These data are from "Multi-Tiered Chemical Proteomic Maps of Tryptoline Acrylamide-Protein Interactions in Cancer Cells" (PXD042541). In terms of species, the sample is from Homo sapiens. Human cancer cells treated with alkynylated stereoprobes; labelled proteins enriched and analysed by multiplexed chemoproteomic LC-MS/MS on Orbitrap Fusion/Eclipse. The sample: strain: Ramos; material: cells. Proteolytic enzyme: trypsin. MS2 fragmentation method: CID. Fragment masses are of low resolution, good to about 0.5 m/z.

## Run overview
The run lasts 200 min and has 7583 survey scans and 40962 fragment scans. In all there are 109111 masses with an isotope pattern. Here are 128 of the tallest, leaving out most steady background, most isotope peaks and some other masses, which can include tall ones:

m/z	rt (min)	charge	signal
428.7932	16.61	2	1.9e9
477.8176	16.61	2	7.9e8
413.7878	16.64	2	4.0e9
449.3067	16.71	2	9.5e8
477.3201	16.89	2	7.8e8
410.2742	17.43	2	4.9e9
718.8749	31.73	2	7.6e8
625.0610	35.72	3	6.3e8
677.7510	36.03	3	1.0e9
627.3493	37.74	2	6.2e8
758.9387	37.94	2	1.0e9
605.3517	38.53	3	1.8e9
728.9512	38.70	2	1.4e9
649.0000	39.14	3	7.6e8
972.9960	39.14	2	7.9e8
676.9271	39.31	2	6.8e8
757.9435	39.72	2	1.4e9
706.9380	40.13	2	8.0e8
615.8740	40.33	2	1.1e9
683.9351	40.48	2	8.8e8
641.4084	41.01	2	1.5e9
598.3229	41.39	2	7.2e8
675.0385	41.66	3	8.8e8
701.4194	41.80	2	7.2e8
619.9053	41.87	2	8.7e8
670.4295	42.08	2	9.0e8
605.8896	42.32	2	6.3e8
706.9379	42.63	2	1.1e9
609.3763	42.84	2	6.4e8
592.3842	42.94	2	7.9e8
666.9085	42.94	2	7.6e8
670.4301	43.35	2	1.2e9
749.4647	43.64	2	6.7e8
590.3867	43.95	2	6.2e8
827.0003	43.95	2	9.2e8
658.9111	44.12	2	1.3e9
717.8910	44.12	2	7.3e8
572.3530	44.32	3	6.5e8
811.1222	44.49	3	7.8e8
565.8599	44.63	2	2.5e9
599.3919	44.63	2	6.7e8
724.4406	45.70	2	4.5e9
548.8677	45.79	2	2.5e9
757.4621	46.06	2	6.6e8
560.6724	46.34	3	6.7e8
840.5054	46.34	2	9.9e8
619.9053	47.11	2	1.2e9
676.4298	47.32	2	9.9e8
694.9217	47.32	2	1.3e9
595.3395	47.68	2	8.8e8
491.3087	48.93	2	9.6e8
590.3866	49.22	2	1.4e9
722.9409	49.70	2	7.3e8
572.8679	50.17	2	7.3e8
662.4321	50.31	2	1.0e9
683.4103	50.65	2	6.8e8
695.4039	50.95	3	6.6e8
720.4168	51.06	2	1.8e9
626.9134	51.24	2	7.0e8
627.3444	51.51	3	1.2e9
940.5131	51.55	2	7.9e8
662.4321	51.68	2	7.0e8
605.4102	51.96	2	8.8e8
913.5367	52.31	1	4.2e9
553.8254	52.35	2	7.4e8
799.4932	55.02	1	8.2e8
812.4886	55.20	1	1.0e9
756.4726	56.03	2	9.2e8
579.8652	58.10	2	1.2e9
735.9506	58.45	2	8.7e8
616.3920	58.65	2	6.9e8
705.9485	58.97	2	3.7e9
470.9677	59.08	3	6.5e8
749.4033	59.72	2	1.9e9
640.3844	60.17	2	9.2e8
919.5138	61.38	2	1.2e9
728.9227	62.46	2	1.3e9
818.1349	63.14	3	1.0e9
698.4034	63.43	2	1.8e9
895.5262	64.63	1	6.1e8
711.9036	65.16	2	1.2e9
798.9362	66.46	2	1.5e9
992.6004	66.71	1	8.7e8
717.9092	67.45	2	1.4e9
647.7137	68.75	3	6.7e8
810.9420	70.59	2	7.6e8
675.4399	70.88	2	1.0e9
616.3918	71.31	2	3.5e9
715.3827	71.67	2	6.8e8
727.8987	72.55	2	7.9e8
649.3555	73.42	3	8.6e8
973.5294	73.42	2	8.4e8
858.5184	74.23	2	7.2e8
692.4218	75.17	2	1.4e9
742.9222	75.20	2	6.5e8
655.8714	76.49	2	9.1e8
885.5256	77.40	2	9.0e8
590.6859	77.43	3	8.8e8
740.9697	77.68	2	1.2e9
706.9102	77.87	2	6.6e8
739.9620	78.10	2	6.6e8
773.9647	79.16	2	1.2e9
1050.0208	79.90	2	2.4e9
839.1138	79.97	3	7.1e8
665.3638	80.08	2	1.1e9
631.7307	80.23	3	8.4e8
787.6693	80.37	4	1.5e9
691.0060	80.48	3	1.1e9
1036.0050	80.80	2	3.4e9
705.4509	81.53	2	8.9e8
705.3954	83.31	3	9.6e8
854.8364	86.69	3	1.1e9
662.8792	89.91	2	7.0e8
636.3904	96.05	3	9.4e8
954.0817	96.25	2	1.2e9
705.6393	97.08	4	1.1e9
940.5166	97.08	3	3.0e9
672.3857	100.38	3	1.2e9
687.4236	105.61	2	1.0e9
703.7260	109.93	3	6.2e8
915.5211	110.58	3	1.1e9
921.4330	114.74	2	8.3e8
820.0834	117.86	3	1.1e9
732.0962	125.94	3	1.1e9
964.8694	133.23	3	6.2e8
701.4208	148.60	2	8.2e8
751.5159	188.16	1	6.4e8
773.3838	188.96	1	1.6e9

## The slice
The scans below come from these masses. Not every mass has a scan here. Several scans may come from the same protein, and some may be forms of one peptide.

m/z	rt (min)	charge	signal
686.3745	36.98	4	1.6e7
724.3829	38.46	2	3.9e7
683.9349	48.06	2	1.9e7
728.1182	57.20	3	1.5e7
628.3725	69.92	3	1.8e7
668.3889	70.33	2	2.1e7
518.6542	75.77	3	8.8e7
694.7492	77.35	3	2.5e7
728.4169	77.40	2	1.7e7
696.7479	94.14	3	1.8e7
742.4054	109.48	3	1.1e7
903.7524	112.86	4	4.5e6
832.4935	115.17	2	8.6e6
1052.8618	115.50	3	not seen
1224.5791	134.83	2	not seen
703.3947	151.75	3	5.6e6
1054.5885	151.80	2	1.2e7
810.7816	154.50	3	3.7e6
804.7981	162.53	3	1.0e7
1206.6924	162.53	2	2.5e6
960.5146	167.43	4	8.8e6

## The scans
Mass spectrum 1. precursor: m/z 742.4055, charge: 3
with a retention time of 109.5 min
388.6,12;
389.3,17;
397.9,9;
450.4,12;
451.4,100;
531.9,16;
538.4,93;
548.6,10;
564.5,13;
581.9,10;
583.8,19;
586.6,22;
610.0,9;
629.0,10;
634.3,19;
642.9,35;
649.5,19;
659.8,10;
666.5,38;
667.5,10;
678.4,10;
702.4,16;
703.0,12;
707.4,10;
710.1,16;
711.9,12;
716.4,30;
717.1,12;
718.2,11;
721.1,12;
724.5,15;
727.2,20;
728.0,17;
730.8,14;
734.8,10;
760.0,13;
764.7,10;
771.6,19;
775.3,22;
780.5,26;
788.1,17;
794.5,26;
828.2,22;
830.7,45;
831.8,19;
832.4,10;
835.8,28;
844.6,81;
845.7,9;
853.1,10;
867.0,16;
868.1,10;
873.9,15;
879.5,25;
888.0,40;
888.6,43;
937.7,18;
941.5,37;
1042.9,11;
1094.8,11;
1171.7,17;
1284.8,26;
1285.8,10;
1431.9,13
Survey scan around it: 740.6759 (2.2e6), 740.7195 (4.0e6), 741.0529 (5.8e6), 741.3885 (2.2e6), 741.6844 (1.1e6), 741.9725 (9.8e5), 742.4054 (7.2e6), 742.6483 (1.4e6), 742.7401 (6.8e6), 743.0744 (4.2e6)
Matched peaks: [(451.4, "y1"), (538.4, "y2"), (666.5, "y3"), (794.5, "y4"), (397.9, "y4 2+"), (1171.7, "b9"), (586.6, "b9 2+"), (1431.9, "b11"), (716.4, "b11 2+"), (780.5, "b12 2+"), (844.6, "b13 2+"), (888.0, "b14 2+"), (649.5, "y3-NH3"), (707.4, "b11-H2O 2+"), (771.6, "b12-H2O 2+"), (642.9, "y8 2+ or b10 2+"), (941.5, "y5 or b7"), (1284.8, "y8 or b10"), (667.5, "y3 13C")]
Best candidate: LQDREWLTELFQQSK[TMTpro]
Assignment confidence: 99%
Other possibilities: none close
Protein: Eukaryotic translation initiation factor 4 gamma 2 (EIF4G2, P78344)

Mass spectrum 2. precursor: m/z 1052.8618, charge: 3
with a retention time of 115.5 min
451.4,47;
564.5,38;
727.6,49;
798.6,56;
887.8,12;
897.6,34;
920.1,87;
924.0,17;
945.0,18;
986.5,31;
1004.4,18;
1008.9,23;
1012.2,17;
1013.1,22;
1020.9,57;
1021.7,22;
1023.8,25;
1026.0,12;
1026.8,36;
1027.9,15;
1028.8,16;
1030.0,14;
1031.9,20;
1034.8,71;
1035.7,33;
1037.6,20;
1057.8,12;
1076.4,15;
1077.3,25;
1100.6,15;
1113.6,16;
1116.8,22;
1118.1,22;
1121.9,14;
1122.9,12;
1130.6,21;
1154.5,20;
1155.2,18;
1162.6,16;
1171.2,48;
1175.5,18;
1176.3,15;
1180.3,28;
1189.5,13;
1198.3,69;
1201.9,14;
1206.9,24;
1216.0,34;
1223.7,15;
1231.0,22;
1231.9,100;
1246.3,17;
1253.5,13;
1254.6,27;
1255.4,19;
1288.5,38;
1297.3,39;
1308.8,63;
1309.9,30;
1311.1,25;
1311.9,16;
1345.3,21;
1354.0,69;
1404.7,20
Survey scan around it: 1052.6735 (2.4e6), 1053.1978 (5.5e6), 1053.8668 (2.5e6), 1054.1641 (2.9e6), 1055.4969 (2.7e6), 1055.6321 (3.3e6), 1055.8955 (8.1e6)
Matched peaks: [(451.4, "y1"), (564.5, "y2"), (727.6, "y3"), (798.6, "y4"), (897.6, "y5"), (945.0, "y13 2+"), (1154.5, "y16 2+"), (1198.3, "y17 2+"), (1254.6, "y18 2+"), (1130.6, "b18 2+"), (1180.3, "b19 2+"), (1216.0, "b20 2+"), (1297.3, "b21 2+"), (1354.0, "b22 2+"), (1171.2, "b19-H2O 2+"), (1026.8, "y14 2+ or y6")]
Best candidate: YWGEIISQQYNFDRDNTEVAYLK[TMTpro]
Assignment confidence: 99%
Other possibilities: none close
Protein: Insulin-degrading enzyme (IDE, P14735)

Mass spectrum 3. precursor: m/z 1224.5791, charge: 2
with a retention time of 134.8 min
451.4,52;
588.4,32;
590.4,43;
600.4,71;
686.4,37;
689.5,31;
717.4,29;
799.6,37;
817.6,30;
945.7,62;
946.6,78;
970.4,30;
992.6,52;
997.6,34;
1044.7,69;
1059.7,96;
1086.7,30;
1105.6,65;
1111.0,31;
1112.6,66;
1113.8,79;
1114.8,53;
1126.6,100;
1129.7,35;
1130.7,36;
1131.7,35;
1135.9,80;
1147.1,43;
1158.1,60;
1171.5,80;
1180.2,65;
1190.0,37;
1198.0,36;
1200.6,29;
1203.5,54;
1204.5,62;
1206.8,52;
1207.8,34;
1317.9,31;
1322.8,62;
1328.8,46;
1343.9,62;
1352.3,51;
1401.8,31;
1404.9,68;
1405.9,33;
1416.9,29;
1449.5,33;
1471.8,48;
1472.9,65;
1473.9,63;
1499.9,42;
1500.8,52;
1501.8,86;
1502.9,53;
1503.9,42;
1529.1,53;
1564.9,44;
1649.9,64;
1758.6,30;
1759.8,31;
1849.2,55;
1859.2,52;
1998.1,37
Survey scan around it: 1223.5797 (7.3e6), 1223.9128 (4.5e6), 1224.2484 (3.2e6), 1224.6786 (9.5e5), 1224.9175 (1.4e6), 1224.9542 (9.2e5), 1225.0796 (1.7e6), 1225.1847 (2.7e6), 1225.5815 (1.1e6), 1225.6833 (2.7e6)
Matched peaks: [(451.4, "y3"), (997.6, "y8"), (1126.6, "y9"), (1328.8, "y11"), (1649.9, "y14"), (686.4, "b3"), (799.6, "b4"), (1322.8, "b9"), (1998.1, "b15")]
Best candidate: [TMTpro]-YSMLGTYSDEFGNLDFER
Assignment confidence: 90%
Other possibilities: none close
Protein: DNA helicase MCM8 (MCM8, Q9UJA3)

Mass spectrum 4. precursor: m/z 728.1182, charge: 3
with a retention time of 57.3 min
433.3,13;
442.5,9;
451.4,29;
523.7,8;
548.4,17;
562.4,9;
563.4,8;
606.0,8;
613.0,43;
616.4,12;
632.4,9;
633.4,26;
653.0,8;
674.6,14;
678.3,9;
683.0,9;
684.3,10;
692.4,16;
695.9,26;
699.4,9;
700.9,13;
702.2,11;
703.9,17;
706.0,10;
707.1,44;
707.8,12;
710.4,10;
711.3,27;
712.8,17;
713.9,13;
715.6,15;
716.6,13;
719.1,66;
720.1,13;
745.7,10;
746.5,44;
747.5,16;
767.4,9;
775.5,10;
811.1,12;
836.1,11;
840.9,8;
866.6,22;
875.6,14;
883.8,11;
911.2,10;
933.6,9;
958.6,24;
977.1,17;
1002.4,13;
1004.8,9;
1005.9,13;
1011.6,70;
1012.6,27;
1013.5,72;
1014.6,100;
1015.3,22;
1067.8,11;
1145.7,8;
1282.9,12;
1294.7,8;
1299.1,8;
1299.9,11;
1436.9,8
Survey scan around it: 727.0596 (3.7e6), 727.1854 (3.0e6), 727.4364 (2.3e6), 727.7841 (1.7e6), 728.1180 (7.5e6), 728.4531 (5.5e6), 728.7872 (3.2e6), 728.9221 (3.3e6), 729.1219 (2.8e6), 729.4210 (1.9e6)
Matched peaks: [(451.4, "y1"), (883.8, "y2"), (442.5, "y2 2+"), (613.0, "y5 2+"), (1436.9, "y7"), (719.1, "y7 2+"), (775.5, "y8 2+"), (811.1, "y9 2+"), (875.6, "y10 2+"), (562.4, "b2"), (633.4, "b3"), (746.5, "b4"), (958.6, "b6"), (616.4, "b3-NH3"), (433.3, "b1 or y1-H2O"), (747.5, "b4 13C")]
Best candidate: [TMTpro]-QEAIPDEVIK[TMTpro]K[TMTpro]
Assignment confidence: 99%
Other possibilities: none close
Protein: Insulin-degrading enzyme (IDE, P14735)

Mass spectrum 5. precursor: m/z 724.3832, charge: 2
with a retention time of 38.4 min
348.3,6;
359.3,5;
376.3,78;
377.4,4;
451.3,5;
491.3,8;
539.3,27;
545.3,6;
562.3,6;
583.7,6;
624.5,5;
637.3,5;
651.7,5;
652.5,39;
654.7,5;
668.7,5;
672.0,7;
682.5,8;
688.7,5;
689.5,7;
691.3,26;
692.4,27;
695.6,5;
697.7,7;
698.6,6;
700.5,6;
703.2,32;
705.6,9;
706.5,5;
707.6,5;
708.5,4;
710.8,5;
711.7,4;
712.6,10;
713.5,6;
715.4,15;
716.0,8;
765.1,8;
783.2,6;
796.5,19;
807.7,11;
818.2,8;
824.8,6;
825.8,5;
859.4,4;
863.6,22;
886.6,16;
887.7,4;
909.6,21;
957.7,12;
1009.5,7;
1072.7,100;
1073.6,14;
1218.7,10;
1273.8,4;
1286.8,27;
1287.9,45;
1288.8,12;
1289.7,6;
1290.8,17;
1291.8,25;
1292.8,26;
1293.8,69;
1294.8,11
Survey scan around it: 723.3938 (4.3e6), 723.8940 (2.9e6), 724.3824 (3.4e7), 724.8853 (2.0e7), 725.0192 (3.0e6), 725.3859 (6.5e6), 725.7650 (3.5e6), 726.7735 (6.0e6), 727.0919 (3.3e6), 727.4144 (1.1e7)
Matched peaks: [(376.3, "y3"), (491.3, "y4"), (562.3, "y5"), (796.5, "y7"), (909.6, "y8"), (539.3, "b2"), (652.5, "b3"), (886.6, "b5"), (957.7, "b6"), (1273.8, "b9"), (359.3, "y3-NH3"), (545.3, "y5-NH3"), (705.6, "b4-H2O"), (348.3, "a1"), (624.5, "a3"), (695.6, "a4"), (1072.7, "y9 or b7"), (715.4, "parent-H2O 2+"), (377.4, "y3 13C"), (887.7, "b5 13C")]
Best candidate: [TMTpro]-AYLAYADNSR
Assignment confidence: 99%
Other possibilities: none close
Protein: Serine/threonine-protein kinase ATR (ATR, Q13535)

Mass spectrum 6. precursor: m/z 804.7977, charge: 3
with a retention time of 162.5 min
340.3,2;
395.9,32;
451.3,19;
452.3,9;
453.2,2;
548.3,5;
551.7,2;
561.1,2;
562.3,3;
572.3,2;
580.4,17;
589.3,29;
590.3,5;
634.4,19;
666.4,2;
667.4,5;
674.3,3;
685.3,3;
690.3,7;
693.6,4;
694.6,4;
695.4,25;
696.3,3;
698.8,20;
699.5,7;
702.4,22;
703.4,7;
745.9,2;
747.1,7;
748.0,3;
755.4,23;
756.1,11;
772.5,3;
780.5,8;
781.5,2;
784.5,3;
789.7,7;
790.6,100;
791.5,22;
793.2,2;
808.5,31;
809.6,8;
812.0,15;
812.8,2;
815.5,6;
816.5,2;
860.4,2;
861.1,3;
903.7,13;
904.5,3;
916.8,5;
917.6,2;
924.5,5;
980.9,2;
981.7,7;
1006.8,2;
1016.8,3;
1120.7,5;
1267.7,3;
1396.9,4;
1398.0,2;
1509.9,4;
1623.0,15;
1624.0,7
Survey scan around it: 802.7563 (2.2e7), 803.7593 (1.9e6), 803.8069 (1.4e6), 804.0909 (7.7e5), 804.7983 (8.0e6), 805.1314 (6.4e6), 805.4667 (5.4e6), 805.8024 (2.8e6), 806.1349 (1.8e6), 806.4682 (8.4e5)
Matched peaks: [(451.3, "y1"), (580.4, "y2"), (693.6, "y3"), (790.6, "y4"), (395.9, "y4 2+"), (903.7, "y5"), (1016.8, "y6"), (548.3, "b2"), (695.4, "b3"), (808.5, "b4"), (1120.7, "b7"), (561.1, "b7 2+"), (1267.7, "b8"), (634.4, "b8 2+"), (1396.9, "b9"), (698.8, "b9 2+"), (1509.9, "b10"), (755.4, "b10 2+"), (1623.0, "b11"), (812.0, "b11 2+"), (981.7, "b14 2+"), (562.3, "y2-H2O"), (772.5, "y4-H2O"), (667.4, "a3"), (780.5, "a4"), (696.3, "b3 13C"), (791.5, "y4 13C"), (809.6, "b4 13C"), (904.5, "y5 13C"), (1398.0, "b9 13C"), (1624.0, "b11 13C")]
Best candidate: [TMTpro]-NEFIPTNFEILPLEK[TMTpro]
Assignment confidence: 99%
Other possibilities: none close
Protein: Insulin-degrading enzyme (IDE, P14735)

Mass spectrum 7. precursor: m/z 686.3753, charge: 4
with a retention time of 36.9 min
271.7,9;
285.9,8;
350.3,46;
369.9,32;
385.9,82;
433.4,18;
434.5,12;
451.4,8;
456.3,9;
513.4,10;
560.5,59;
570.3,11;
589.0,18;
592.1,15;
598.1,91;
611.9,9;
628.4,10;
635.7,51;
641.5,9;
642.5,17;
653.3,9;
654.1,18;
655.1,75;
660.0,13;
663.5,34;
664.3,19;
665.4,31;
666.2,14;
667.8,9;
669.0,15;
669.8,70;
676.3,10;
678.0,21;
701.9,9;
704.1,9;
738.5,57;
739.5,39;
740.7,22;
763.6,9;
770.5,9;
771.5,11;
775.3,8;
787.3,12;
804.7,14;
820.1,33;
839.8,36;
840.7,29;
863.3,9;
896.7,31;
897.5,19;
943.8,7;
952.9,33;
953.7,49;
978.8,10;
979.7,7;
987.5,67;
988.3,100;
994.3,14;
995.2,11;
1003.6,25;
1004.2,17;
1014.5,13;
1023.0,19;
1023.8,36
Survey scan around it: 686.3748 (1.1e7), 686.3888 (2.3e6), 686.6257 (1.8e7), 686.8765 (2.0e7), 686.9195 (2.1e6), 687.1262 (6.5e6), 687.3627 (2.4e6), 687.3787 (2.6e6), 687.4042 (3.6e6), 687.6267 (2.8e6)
Matched peaks: [(513.4, "y5"), (641.5, "y6"), (738.5, "y7"), (369.9, "y7 2+"), (655.1, "y12 2+"), (987.5, "y18 2+"), (1023.0, "y19 2+"), (433.4, "b1"), (285.9, "b2 2+"), (350.3, "b3 2+"), (770.5, "b4"), (385.9, "b4 2+"), (775.3, "b11 2+"), (635.7, "b14 3+"), (943.8, "b14-H2O 2+"), (994.3, "b15-H2O 2+"), (598.1, "y11 2+ or b13 3+"), (839.8, "y8 or b12 2+"), (952.9, "b14 2+ or y9")]
Best candidate: [TMTpro]-QHEAPSNRPLNELLTPQGPSPR
Assignment confidence: 99%
Other possibilities: none close
Protein: Serine/threonine-protein kinase A-Raf (ARAF, P10398)

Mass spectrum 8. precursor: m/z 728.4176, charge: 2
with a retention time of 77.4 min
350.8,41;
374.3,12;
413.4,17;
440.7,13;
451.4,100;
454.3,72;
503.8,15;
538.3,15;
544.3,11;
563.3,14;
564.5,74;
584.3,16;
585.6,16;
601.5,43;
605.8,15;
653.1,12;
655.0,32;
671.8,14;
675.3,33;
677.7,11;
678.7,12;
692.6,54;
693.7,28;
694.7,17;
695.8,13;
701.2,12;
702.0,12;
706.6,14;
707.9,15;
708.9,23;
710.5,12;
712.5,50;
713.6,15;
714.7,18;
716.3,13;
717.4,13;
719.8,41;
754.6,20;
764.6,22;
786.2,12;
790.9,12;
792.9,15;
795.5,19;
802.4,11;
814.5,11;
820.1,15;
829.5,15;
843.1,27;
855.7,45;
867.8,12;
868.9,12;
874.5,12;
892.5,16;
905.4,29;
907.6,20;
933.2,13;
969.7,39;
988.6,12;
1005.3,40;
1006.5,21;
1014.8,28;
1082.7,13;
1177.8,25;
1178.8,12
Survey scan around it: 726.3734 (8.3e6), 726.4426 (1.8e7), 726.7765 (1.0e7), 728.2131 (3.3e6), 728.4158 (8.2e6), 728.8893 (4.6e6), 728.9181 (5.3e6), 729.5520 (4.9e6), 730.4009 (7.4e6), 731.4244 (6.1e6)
Matched peaks: [(451.4, "y1"), (564.5, "y2"), (692.6, "y3"), (855.7, "y4"), (969.7, "y5"), (1082.7, "y6"), (655.0, "y8 2+"), (374.3, "b3"), (601.5, "b5"), (764.6, "b6"), (892.5, "b7"), (874.5, "b7-H2O"), (988.6, "b8-NH3"), (719.8, "parent-H2O 2+"), (693.7, "y3 13C")]
Best candidate: FPELNYQLK[TMTpro]
Assignment confidence: 99%
Other possibilities: none close
Protein: Signal transducer and activator of transcription 3 (STAT3, P40763)

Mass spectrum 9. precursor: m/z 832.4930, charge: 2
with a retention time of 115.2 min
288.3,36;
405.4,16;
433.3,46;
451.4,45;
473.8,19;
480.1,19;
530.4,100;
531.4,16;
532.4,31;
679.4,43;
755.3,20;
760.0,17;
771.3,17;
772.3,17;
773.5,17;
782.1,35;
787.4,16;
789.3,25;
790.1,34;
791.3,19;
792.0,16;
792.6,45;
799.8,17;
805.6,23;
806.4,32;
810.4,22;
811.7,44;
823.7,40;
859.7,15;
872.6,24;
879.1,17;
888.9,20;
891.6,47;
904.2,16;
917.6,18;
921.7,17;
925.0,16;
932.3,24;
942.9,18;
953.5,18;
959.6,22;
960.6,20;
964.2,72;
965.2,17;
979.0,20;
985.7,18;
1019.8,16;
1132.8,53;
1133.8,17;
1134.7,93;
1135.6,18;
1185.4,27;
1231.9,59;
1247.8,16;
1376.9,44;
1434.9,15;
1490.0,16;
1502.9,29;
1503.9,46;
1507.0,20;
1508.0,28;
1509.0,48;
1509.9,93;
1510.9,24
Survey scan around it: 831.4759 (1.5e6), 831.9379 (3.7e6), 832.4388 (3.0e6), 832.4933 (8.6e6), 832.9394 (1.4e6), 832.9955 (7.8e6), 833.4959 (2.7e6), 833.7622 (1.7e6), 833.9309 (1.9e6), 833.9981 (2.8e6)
Matched peaks: [(288.3, "y2"), (530.4, "y4"), (773.5, "y6"), (872.6, "y7"), (985.7, "y8"), (1132.8, "y9"), (1231.9, "y10"), (433.3, "b1"), (532.4, "b2"), (679.4, "b3"), (792.6, "b4"), (891.6, "b5"), (1019.8, "b6"), (1134.7, "b7"), (1247.8, "b8"), (1376.9, "b9"), (1490.0, "b10"), (405.4, "a1"), (823.7, "parent-H2O 2+"), (531.4, "y4 13C"), (1133.8, "y9 13C"), (1135.6, "b7 13C")]
Best candidate: [TMTpro]-QVFIVQDLEIR
Assignment confidence: 99%
Other possibilities: none close
Protein: Autophagy-related protein 2 homolog B (ATG2B, Q96BY7)

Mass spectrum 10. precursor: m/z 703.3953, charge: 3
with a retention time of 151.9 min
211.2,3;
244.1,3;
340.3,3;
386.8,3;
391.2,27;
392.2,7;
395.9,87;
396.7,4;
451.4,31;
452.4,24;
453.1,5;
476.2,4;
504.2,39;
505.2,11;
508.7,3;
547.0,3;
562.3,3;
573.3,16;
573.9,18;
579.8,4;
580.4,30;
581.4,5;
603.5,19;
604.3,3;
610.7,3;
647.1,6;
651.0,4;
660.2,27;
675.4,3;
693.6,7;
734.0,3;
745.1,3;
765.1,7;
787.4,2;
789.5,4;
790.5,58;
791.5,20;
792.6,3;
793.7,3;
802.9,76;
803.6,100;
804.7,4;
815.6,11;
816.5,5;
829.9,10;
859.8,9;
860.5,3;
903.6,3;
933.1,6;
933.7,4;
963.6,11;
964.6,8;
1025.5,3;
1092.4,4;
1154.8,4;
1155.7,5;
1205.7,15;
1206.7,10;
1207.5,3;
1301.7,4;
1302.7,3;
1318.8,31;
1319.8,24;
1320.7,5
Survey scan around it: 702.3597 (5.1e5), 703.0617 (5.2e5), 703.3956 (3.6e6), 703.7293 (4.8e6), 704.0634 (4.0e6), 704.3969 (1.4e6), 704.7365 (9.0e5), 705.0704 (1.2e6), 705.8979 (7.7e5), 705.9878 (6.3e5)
Relative to scan 6, this peptide measures about 304.21 Da lighter. The peaks in common include that scan's y1, y2, y3, y4, y4 2+ and y5. Shifted by that mass: that scan's b2 to 244.1, b3 to 391.2, b4 to 504.2, b8 to 963.6, b9 to 1092.4.
Matched peaks: [(451.4, "y1"), (580.4, "y2"), (693.6, "y3"), (790.5, "y4"), (395.9, "y4 2+"), (903.6, "y5"), (647.1, "y8 2+"), (802.9, "y11 2+"), (859.8, "y12 2+"), (933.1, "y13 2+"), (244.1, "b2"), (391.2, "b3"), (504.2, "b4"), (963.6, "b8"), (1092.4, "b9"), (547.0, "b9 2+"), (1205.7, "b10"), (603.5, "b10 2+"), (1318.8, "b11"), (660.2, "b11 2+"), (765.1, "b13 2+"), (829.9, "b14 2+"), (1301.7, "b11-NH3"), (651.0, "b11-H2O 2+"), (392.2, "b3 13C"), (505.2, "b4 13C"), (581.4, "y2 13C"), (791.5, "y4 13C"), (964.6, "b8 13C"), (1206.7, "b10 13C"), (1302.7, "b11-NH3 13C"), (1319.8, "b11 13C")]
Best candidate: NEFIPTNFEILPLEK[TMTpro]
Assignment confidence: 99%
Other possibilities: none close
Protein: Insulin-degrading enzyme (IDE, P14735)

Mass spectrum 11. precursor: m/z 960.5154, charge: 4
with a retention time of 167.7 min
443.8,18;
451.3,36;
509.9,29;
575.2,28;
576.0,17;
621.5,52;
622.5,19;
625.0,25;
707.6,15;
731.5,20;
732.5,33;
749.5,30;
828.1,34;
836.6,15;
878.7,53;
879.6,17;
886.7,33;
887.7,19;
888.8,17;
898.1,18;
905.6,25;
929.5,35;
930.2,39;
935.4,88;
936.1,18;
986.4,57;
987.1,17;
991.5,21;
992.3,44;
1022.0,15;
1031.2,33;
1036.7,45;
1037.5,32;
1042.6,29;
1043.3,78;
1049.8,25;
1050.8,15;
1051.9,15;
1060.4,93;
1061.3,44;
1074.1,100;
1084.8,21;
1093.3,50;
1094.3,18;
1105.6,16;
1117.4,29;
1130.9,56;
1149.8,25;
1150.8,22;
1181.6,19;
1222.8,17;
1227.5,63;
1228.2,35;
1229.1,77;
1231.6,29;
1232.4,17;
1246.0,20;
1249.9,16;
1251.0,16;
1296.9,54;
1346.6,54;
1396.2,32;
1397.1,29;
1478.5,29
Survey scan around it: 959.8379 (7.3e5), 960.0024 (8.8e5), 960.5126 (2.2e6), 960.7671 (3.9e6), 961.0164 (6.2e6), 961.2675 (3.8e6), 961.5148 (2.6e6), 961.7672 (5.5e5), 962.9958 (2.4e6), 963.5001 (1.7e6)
Matched peaks: [(451.3, "y1"), (621.5, "y3"), (749.5, "y4"), (886.7, "y5"), (443.8, "y5 2+"), (1049.8, "y6"), (828.1, "y11 2+"), (878.7, "y12 2+"), (991.5, "y14 2+"), (1060.4, "y15 2+"), (1181.6, "y17 2+"), (1246.0, "y18 2+"), (836.6, "b5"), (1036.7, "b7"), (1149.8, "b8"), (929.5, "b14 2+"), (986.4, "b15 2+"), (1042.6, "b16 2+"), (1093.3, "b17 2+"), (1346.6, "b21 2+"), (1031.2, "b24 3+"), (905.6, "b6-H2O"), (935.4, "y21 3+ or y13 2+"), (1231.6, "b19 2+ or b9-NH3"), (622.5, "y3 13C"), (887.7, "y5 13C"), (1037.5, "b7 13C"), (1050.8, "y6 13C"), (1150.8, "b8 13C")]
Best candidate: [TMTpro]-ANC[Carbamidomethyl]DASLIVTEELHLITFETEVYHQGLK[TMTpro]
Assignment confidence: 99%
Other possibilities: none close
Protein: Signal transducer and activator of transcription 3 (STAT3, P40763)

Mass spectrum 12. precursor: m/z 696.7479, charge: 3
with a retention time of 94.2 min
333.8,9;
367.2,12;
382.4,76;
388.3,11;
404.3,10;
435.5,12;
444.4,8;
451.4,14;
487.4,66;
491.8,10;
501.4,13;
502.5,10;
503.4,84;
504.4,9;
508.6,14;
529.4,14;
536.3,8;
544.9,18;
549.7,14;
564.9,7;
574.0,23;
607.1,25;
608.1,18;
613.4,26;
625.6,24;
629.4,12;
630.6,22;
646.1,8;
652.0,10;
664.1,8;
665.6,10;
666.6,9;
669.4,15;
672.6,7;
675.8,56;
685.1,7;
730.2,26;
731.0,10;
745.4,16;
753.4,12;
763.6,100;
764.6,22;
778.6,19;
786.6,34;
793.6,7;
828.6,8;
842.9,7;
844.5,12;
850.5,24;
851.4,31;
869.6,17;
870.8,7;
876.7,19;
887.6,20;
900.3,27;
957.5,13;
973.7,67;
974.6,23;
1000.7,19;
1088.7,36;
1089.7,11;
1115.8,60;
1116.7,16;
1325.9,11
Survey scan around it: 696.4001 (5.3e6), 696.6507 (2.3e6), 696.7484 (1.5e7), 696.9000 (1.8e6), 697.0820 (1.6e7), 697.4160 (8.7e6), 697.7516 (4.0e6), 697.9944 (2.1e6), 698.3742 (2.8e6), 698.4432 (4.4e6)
Matched peaks: [(529.4, "y4"), (333.8, "y5 2+"), (763.6, "y6"), (382.4, "y6 2+"), (876.7, "y7"), (973.7, "y8"), (487.4, "y8 2+"), (1088.7, "y9"), (544.9, "y9 2+"), (652.0, "y11 2+"), (793.6, "y14 2+"), (404.3, "b1"), (503.4, "b2"), (786.6, "b5"), (887.6, "b6"), (444.4, "b6 2+"), (1000.7, "b7"), (1115.8, "b8"), (607.1, "b9 2+"), (1325.9, "b10"), (844.5, "b13 2+"), (869.6, "b6-H2O"), (504.4, "b2 13C"), (764.6, "y6 13C"), (870.8, "b6-H2O 13C"), (974.6, "y8 13C"), (1089.7, "y9 13C"), (1116.7, "b8 13C")]
Best candidate: [TMTpro]-VVPGETIDPIPHQLLR
Assignment confidence: 99%
Other possibilities: none close
Protein: DNA helicase MCM8 (MCM8, Q9UJA3)

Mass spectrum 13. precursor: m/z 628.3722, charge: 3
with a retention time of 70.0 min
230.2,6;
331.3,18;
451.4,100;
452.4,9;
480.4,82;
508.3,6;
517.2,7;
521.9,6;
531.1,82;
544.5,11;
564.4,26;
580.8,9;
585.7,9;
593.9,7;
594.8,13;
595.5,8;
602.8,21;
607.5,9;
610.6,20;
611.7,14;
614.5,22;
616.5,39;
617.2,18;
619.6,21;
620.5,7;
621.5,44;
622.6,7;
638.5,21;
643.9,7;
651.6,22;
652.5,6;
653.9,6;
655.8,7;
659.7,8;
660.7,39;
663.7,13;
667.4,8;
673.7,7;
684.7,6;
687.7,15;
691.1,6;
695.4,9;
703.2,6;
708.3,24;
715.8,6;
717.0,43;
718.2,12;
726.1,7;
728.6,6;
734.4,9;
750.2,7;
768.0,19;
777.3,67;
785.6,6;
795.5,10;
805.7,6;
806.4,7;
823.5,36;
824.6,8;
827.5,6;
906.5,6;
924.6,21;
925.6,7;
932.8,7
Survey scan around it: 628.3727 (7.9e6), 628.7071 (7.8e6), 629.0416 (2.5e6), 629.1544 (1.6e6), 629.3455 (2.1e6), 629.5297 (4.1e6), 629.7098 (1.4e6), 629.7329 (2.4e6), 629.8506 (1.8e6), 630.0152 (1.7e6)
Matched peaks: [(451.4, "y1"), (564.4, "y2"), (621.5, "y3"), (480.4, "y6 2+"), (531.1, "y7 2+"), (594.8, "y8 2+"), (728.6, "y11 2+"), (777.3, "y12 2+"), (827.5, "y13 2+"), (230.2, "b2"), (331.3, "b3"), (638.5, "b6"), (695.4, "b7"), (823.5, "b8"), (924.6, "b9"), (660.7, "b13 2+"), (717.0, "b14 2+"), (521.9, "y7-H2O 2+"), (614.5, "y9-H2O 2+"), (768.0, "y12-H2O 2+"), (508.3, "b5-NH3"), (906.5, "b9-H2O"), (651.6, "b13-H2O 2+"), (452.4, "y1 13C"), (622.6, "y3 13C"), (824.6, "b8 13C"), (925.6, "b9 13C")]
Best candidate: TQTPPLGQTPQLGLK[TMTpro]
Assignment confidence: 99%
Other possibilities: none close
Protein: Eukaryotic translation initiation factor 4 gamma 2 (EIF4G2, P78344)

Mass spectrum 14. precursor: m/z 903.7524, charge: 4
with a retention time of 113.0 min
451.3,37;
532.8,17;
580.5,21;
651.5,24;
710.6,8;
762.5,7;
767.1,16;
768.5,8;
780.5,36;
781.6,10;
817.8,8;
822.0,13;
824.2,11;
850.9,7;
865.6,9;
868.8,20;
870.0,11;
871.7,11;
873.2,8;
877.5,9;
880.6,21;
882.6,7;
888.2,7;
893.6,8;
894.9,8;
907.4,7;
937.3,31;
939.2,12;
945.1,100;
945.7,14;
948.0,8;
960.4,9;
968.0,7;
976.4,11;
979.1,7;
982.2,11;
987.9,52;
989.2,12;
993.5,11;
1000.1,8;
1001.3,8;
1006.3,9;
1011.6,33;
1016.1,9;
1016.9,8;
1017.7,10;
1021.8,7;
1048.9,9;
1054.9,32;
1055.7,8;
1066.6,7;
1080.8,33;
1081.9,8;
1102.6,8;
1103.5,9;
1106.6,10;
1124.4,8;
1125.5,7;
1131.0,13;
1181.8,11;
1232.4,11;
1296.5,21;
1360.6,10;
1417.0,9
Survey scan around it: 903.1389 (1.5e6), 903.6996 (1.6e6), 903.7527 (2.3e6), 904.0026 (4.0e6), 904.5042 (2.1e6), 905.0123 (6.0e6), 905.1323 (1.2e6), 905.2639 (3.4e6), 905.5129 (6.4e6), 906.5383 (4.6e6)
Matched peaks: [(451.3, "y1"), (580.5, "y2"), (651.5, "y3"), (780.5, "y4"), (893.6, "y5"), (1021.8, "y6"), (710.6, "b7 2+"), (767.1, "b8 2+"), (824.2, "b9 2+"), (880.6, "b10 2+"), (937.3, "b11 2+"), (987.9, "b12 2+"), (1016.1, "b13 2+"), (1080.8, "b14 2+"), (1124.4, "b15 2+"), (1181.8, "b16 2+"), (1232.4, "b17 2+"), (1296.5, "b18 2+"), (1360.6, "b19 2+"), (1417.0, "b20 2+"), (762.5, "y4-H2O"), (781.6, "y4 13C")]
Best candidate: [TMTpro]-MVPK[TMTpro]PEEINLLTGESDTQQIEAEK[TMTpro]
Assignment confidence: 99%
Other possibilities: none close
Protein: Lipid scramblase CLPTM1L (CLPTM1L, Q96KA5)

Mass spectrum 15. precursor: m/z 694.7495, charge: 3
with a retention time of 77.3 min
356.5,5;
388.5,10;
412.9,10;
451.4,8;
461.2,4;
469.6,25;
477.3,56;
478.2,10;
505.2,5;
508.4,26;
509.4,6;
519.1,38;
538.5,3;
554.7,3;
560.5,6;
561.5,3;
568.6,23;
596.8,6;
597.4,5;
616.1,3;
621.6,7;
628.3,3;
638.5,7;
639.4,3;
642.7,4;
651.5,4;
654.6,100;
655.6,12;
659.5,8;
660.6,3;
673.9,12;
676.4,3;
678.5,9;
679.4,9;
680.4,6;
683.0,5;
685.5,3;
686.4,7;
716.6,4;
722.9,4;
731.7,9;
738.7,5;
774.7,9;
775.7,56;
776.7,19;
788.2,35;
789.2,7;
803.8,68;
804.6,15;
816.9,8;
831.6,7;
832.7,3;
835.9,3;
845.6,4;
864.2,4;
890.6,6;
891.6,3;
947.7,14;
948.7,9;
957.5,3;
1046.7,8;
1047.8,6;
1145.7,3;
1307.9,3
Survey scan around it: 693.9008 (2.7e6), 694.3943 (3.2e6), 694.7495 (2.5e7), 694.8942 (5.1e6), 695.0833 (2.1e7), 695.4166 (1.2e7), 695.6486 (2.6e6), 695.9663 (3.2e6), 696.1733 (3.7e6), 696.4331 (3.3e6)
Matched peaks: [(451.4, "y1"), (508.4, "y2"), (621.6, "y3"), (678.5, "y4"), (775.7, "y5"), (388.5, "y5 2+"), (890.6, "y6"), (947.7, "y7"), (1046.7, "y8"), (1145.7, "y9"), (803.8, "y13 2+"), (477.3, "b2"), (356.5, "b4 2+"), (412.9, "b5 2+"), (469.6, "b6 2+"), (519.1, "b7 2+"), (568.6, "b8 2+"), (1307.9, "b10"), (654.6, "b10 2+"), (731.7, "b12 2+"), (788.2, "b13 2+"), (478.2, "b2 13C"), (509.4, "y2 13C"), (776.7, "y5 13C"), (891.6, "y6 13C"), (948.7, "y7 13C"), (1047.8, "y8 13C")]
Best candidate: [TMTpro]-GDPHILVVGDPGLGK[TMTpro]
Assignment confidence: 99%
Other possibilities: none close
Protein: DNA helicase MCM8 (MCM8, Q9UJA3)

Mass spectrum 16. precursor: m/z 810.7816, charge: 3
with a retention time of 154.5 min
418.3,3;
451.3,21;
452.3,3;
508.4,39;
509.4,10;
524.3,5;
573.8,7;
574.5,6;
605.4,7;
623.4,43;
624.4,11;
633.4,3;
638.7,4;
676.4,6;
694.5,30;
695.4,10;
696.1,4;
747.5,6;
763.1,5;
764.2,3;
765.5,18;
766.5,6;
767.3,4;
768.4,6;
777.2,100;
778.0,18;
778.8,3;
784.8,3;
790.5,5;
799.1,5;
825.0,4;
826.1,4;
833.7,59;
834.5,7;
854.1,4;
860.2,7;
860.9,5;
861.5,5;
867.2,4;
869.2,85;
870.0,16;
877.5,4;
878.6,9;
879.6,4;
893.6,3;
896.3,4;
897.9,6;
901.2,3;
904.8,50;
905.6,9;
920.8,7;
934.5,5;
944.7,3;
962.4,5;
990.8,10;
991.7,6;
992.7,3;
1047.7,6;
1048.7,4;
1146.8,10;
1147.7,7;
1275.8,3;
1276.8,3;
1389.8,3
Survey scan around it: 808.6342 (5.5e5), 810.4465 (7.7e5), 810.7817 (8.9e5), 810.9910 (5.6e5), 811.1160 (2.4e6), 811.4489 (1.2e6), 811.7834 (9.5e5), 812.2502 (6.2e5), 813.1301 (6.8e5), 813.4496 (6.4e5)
Matched peaks: [(451.3, "y1"), (508.4, "y2"), (623.4, "y3"), (694.5, "y4"), (765.5, "y5"), (878.6, "y6"), (418.3, "b1"), (633.4, "b3"), (934.5, "b5"), (1047.7, "b6"), (1146.8, "b7"), (1275.8, "b8"), (1389.8, "b9"), (777.2, "b10 2+"), (833.7, "b11 2+"), (869.2, "b12 2+"), (904.8, "b13 2+"), (990.8, "b15 2+"), (676.4, "y4-H2O"), (747.5, "y5-H2O"), (861.5, "y6-NH3"), (452.3, "y1 13C"), (509.4, "y2 13C"), (624.4, "y3 13C"), (766.5, "y5 13C"), (879.6, "y6 13C"), (1048.7, "b6 13C"), (1147.7, "b7 13C"), (1276.8, "b8 13C")]
Best candidate: [TMTpro]-LSQWDLVENYLAADGK[TMTpro]
Assignment confidence: 99%
Other possibilities: none close
Protein: Serine/threonine-protein kinase ATR (ATR, Q13535)

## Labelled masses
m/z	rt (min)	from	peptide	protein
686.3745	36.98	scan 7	[TMTpro]-QHEAPSNRPLNELLTPQGPSPR	ARAF
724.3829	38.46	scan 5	[TMTpro]-AYLAYADNSR	ATR
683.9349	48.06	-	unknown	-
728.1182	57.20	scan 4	[TMTpro]-QEAIPDEVIK[TMTpro]K[TMTpro]	IDE
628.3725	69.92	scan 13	TQTPPLGQTPQLGLK[TMTpro]	EIF4G2
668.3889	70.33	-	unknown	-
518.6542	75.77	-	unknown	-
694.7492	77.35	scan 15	[TMTpro]-GDPHILVVGDPGLGK[TMTpro]	MCM8
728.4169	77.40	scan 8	FPELNYQLK[TMTpro]	STAT3
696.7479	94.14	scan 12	[TMTpro]-VVPGETIDPIPHQLLR	MCM8
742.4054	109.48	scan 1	LQDREWLTELFQQSK[TMTpro]	EIF4G2
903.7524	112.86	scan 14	[TMTpro]-MVPK[TMTpro]PEEINLLTGESDTQQIEAEK[TMTpro]	CLPTM1L
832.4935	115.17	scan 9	[TMTpro]-QVFIVQDLEIR	ATG2B
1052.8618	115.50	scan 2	YWGEIISQQYNFDRDNTEVAYLK[TMTpro]	IDE
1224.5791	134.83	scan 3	[TMTpro]-YSMLGTYSDEFGNLDFER	MCM8
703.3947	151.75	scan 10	NEFIPTNFEILPLEK[TMTpro]	IDE
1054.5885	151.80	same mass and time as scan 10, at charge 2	NEFIPTNFEILPLEK[TMTpro]	IDE
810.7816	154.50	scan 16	[TMTpro]-LSQWDLVENYLAADGK[TMTpro]	ATR
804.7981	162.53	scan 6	[TMTpro]-NEFIPTNFEILPLEK[TMTpro]	IDE
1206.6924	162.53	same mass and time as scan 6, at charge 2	[TMTpro]-NEFIPTNFEILPLEK[TMTpro]	IDE
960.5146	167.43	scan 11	[TMTpro]-ANC[Carbamidomethyl]DASLIVTEELHLITFETEVYHQGLK[TMTpro]	STAT3

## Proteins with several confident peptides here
- Scans 1 and 13: 2 peptides of Eukaryotic translation initiation factor 4 gamma 2 (EIF4G2, P78344). These scans cover residues 506-520 and 684-698 of its 907 residues.
- Scans 2, 4, 6 and 10: 3 peptides of Insulin-degrading enzyme (IDE, P14735). These scans cover residues 502-512, 528-542 and 907-929 of its 1019 residues.
- Scans 3, 12 and 15: 3 peptides of DNA helicase MCM8 (MCM8, Q9UJA3). These scans cover residues 446-460, 652-667 and 746-763 of its 840 residues.
- Scans 5 and 16: 2 peptides of Serine/threonine-protein kinase ATR (ATR, Q13535). These scans cover residues 1403-1412 and 1781-1796 of its 2644 residues.
- Scans 8 and 11: 2 peptides of Signal transducer and activator of transcription 3 (STAT3, P40763). These scans cover residues 355-363 and 424-451 of its 770 residues.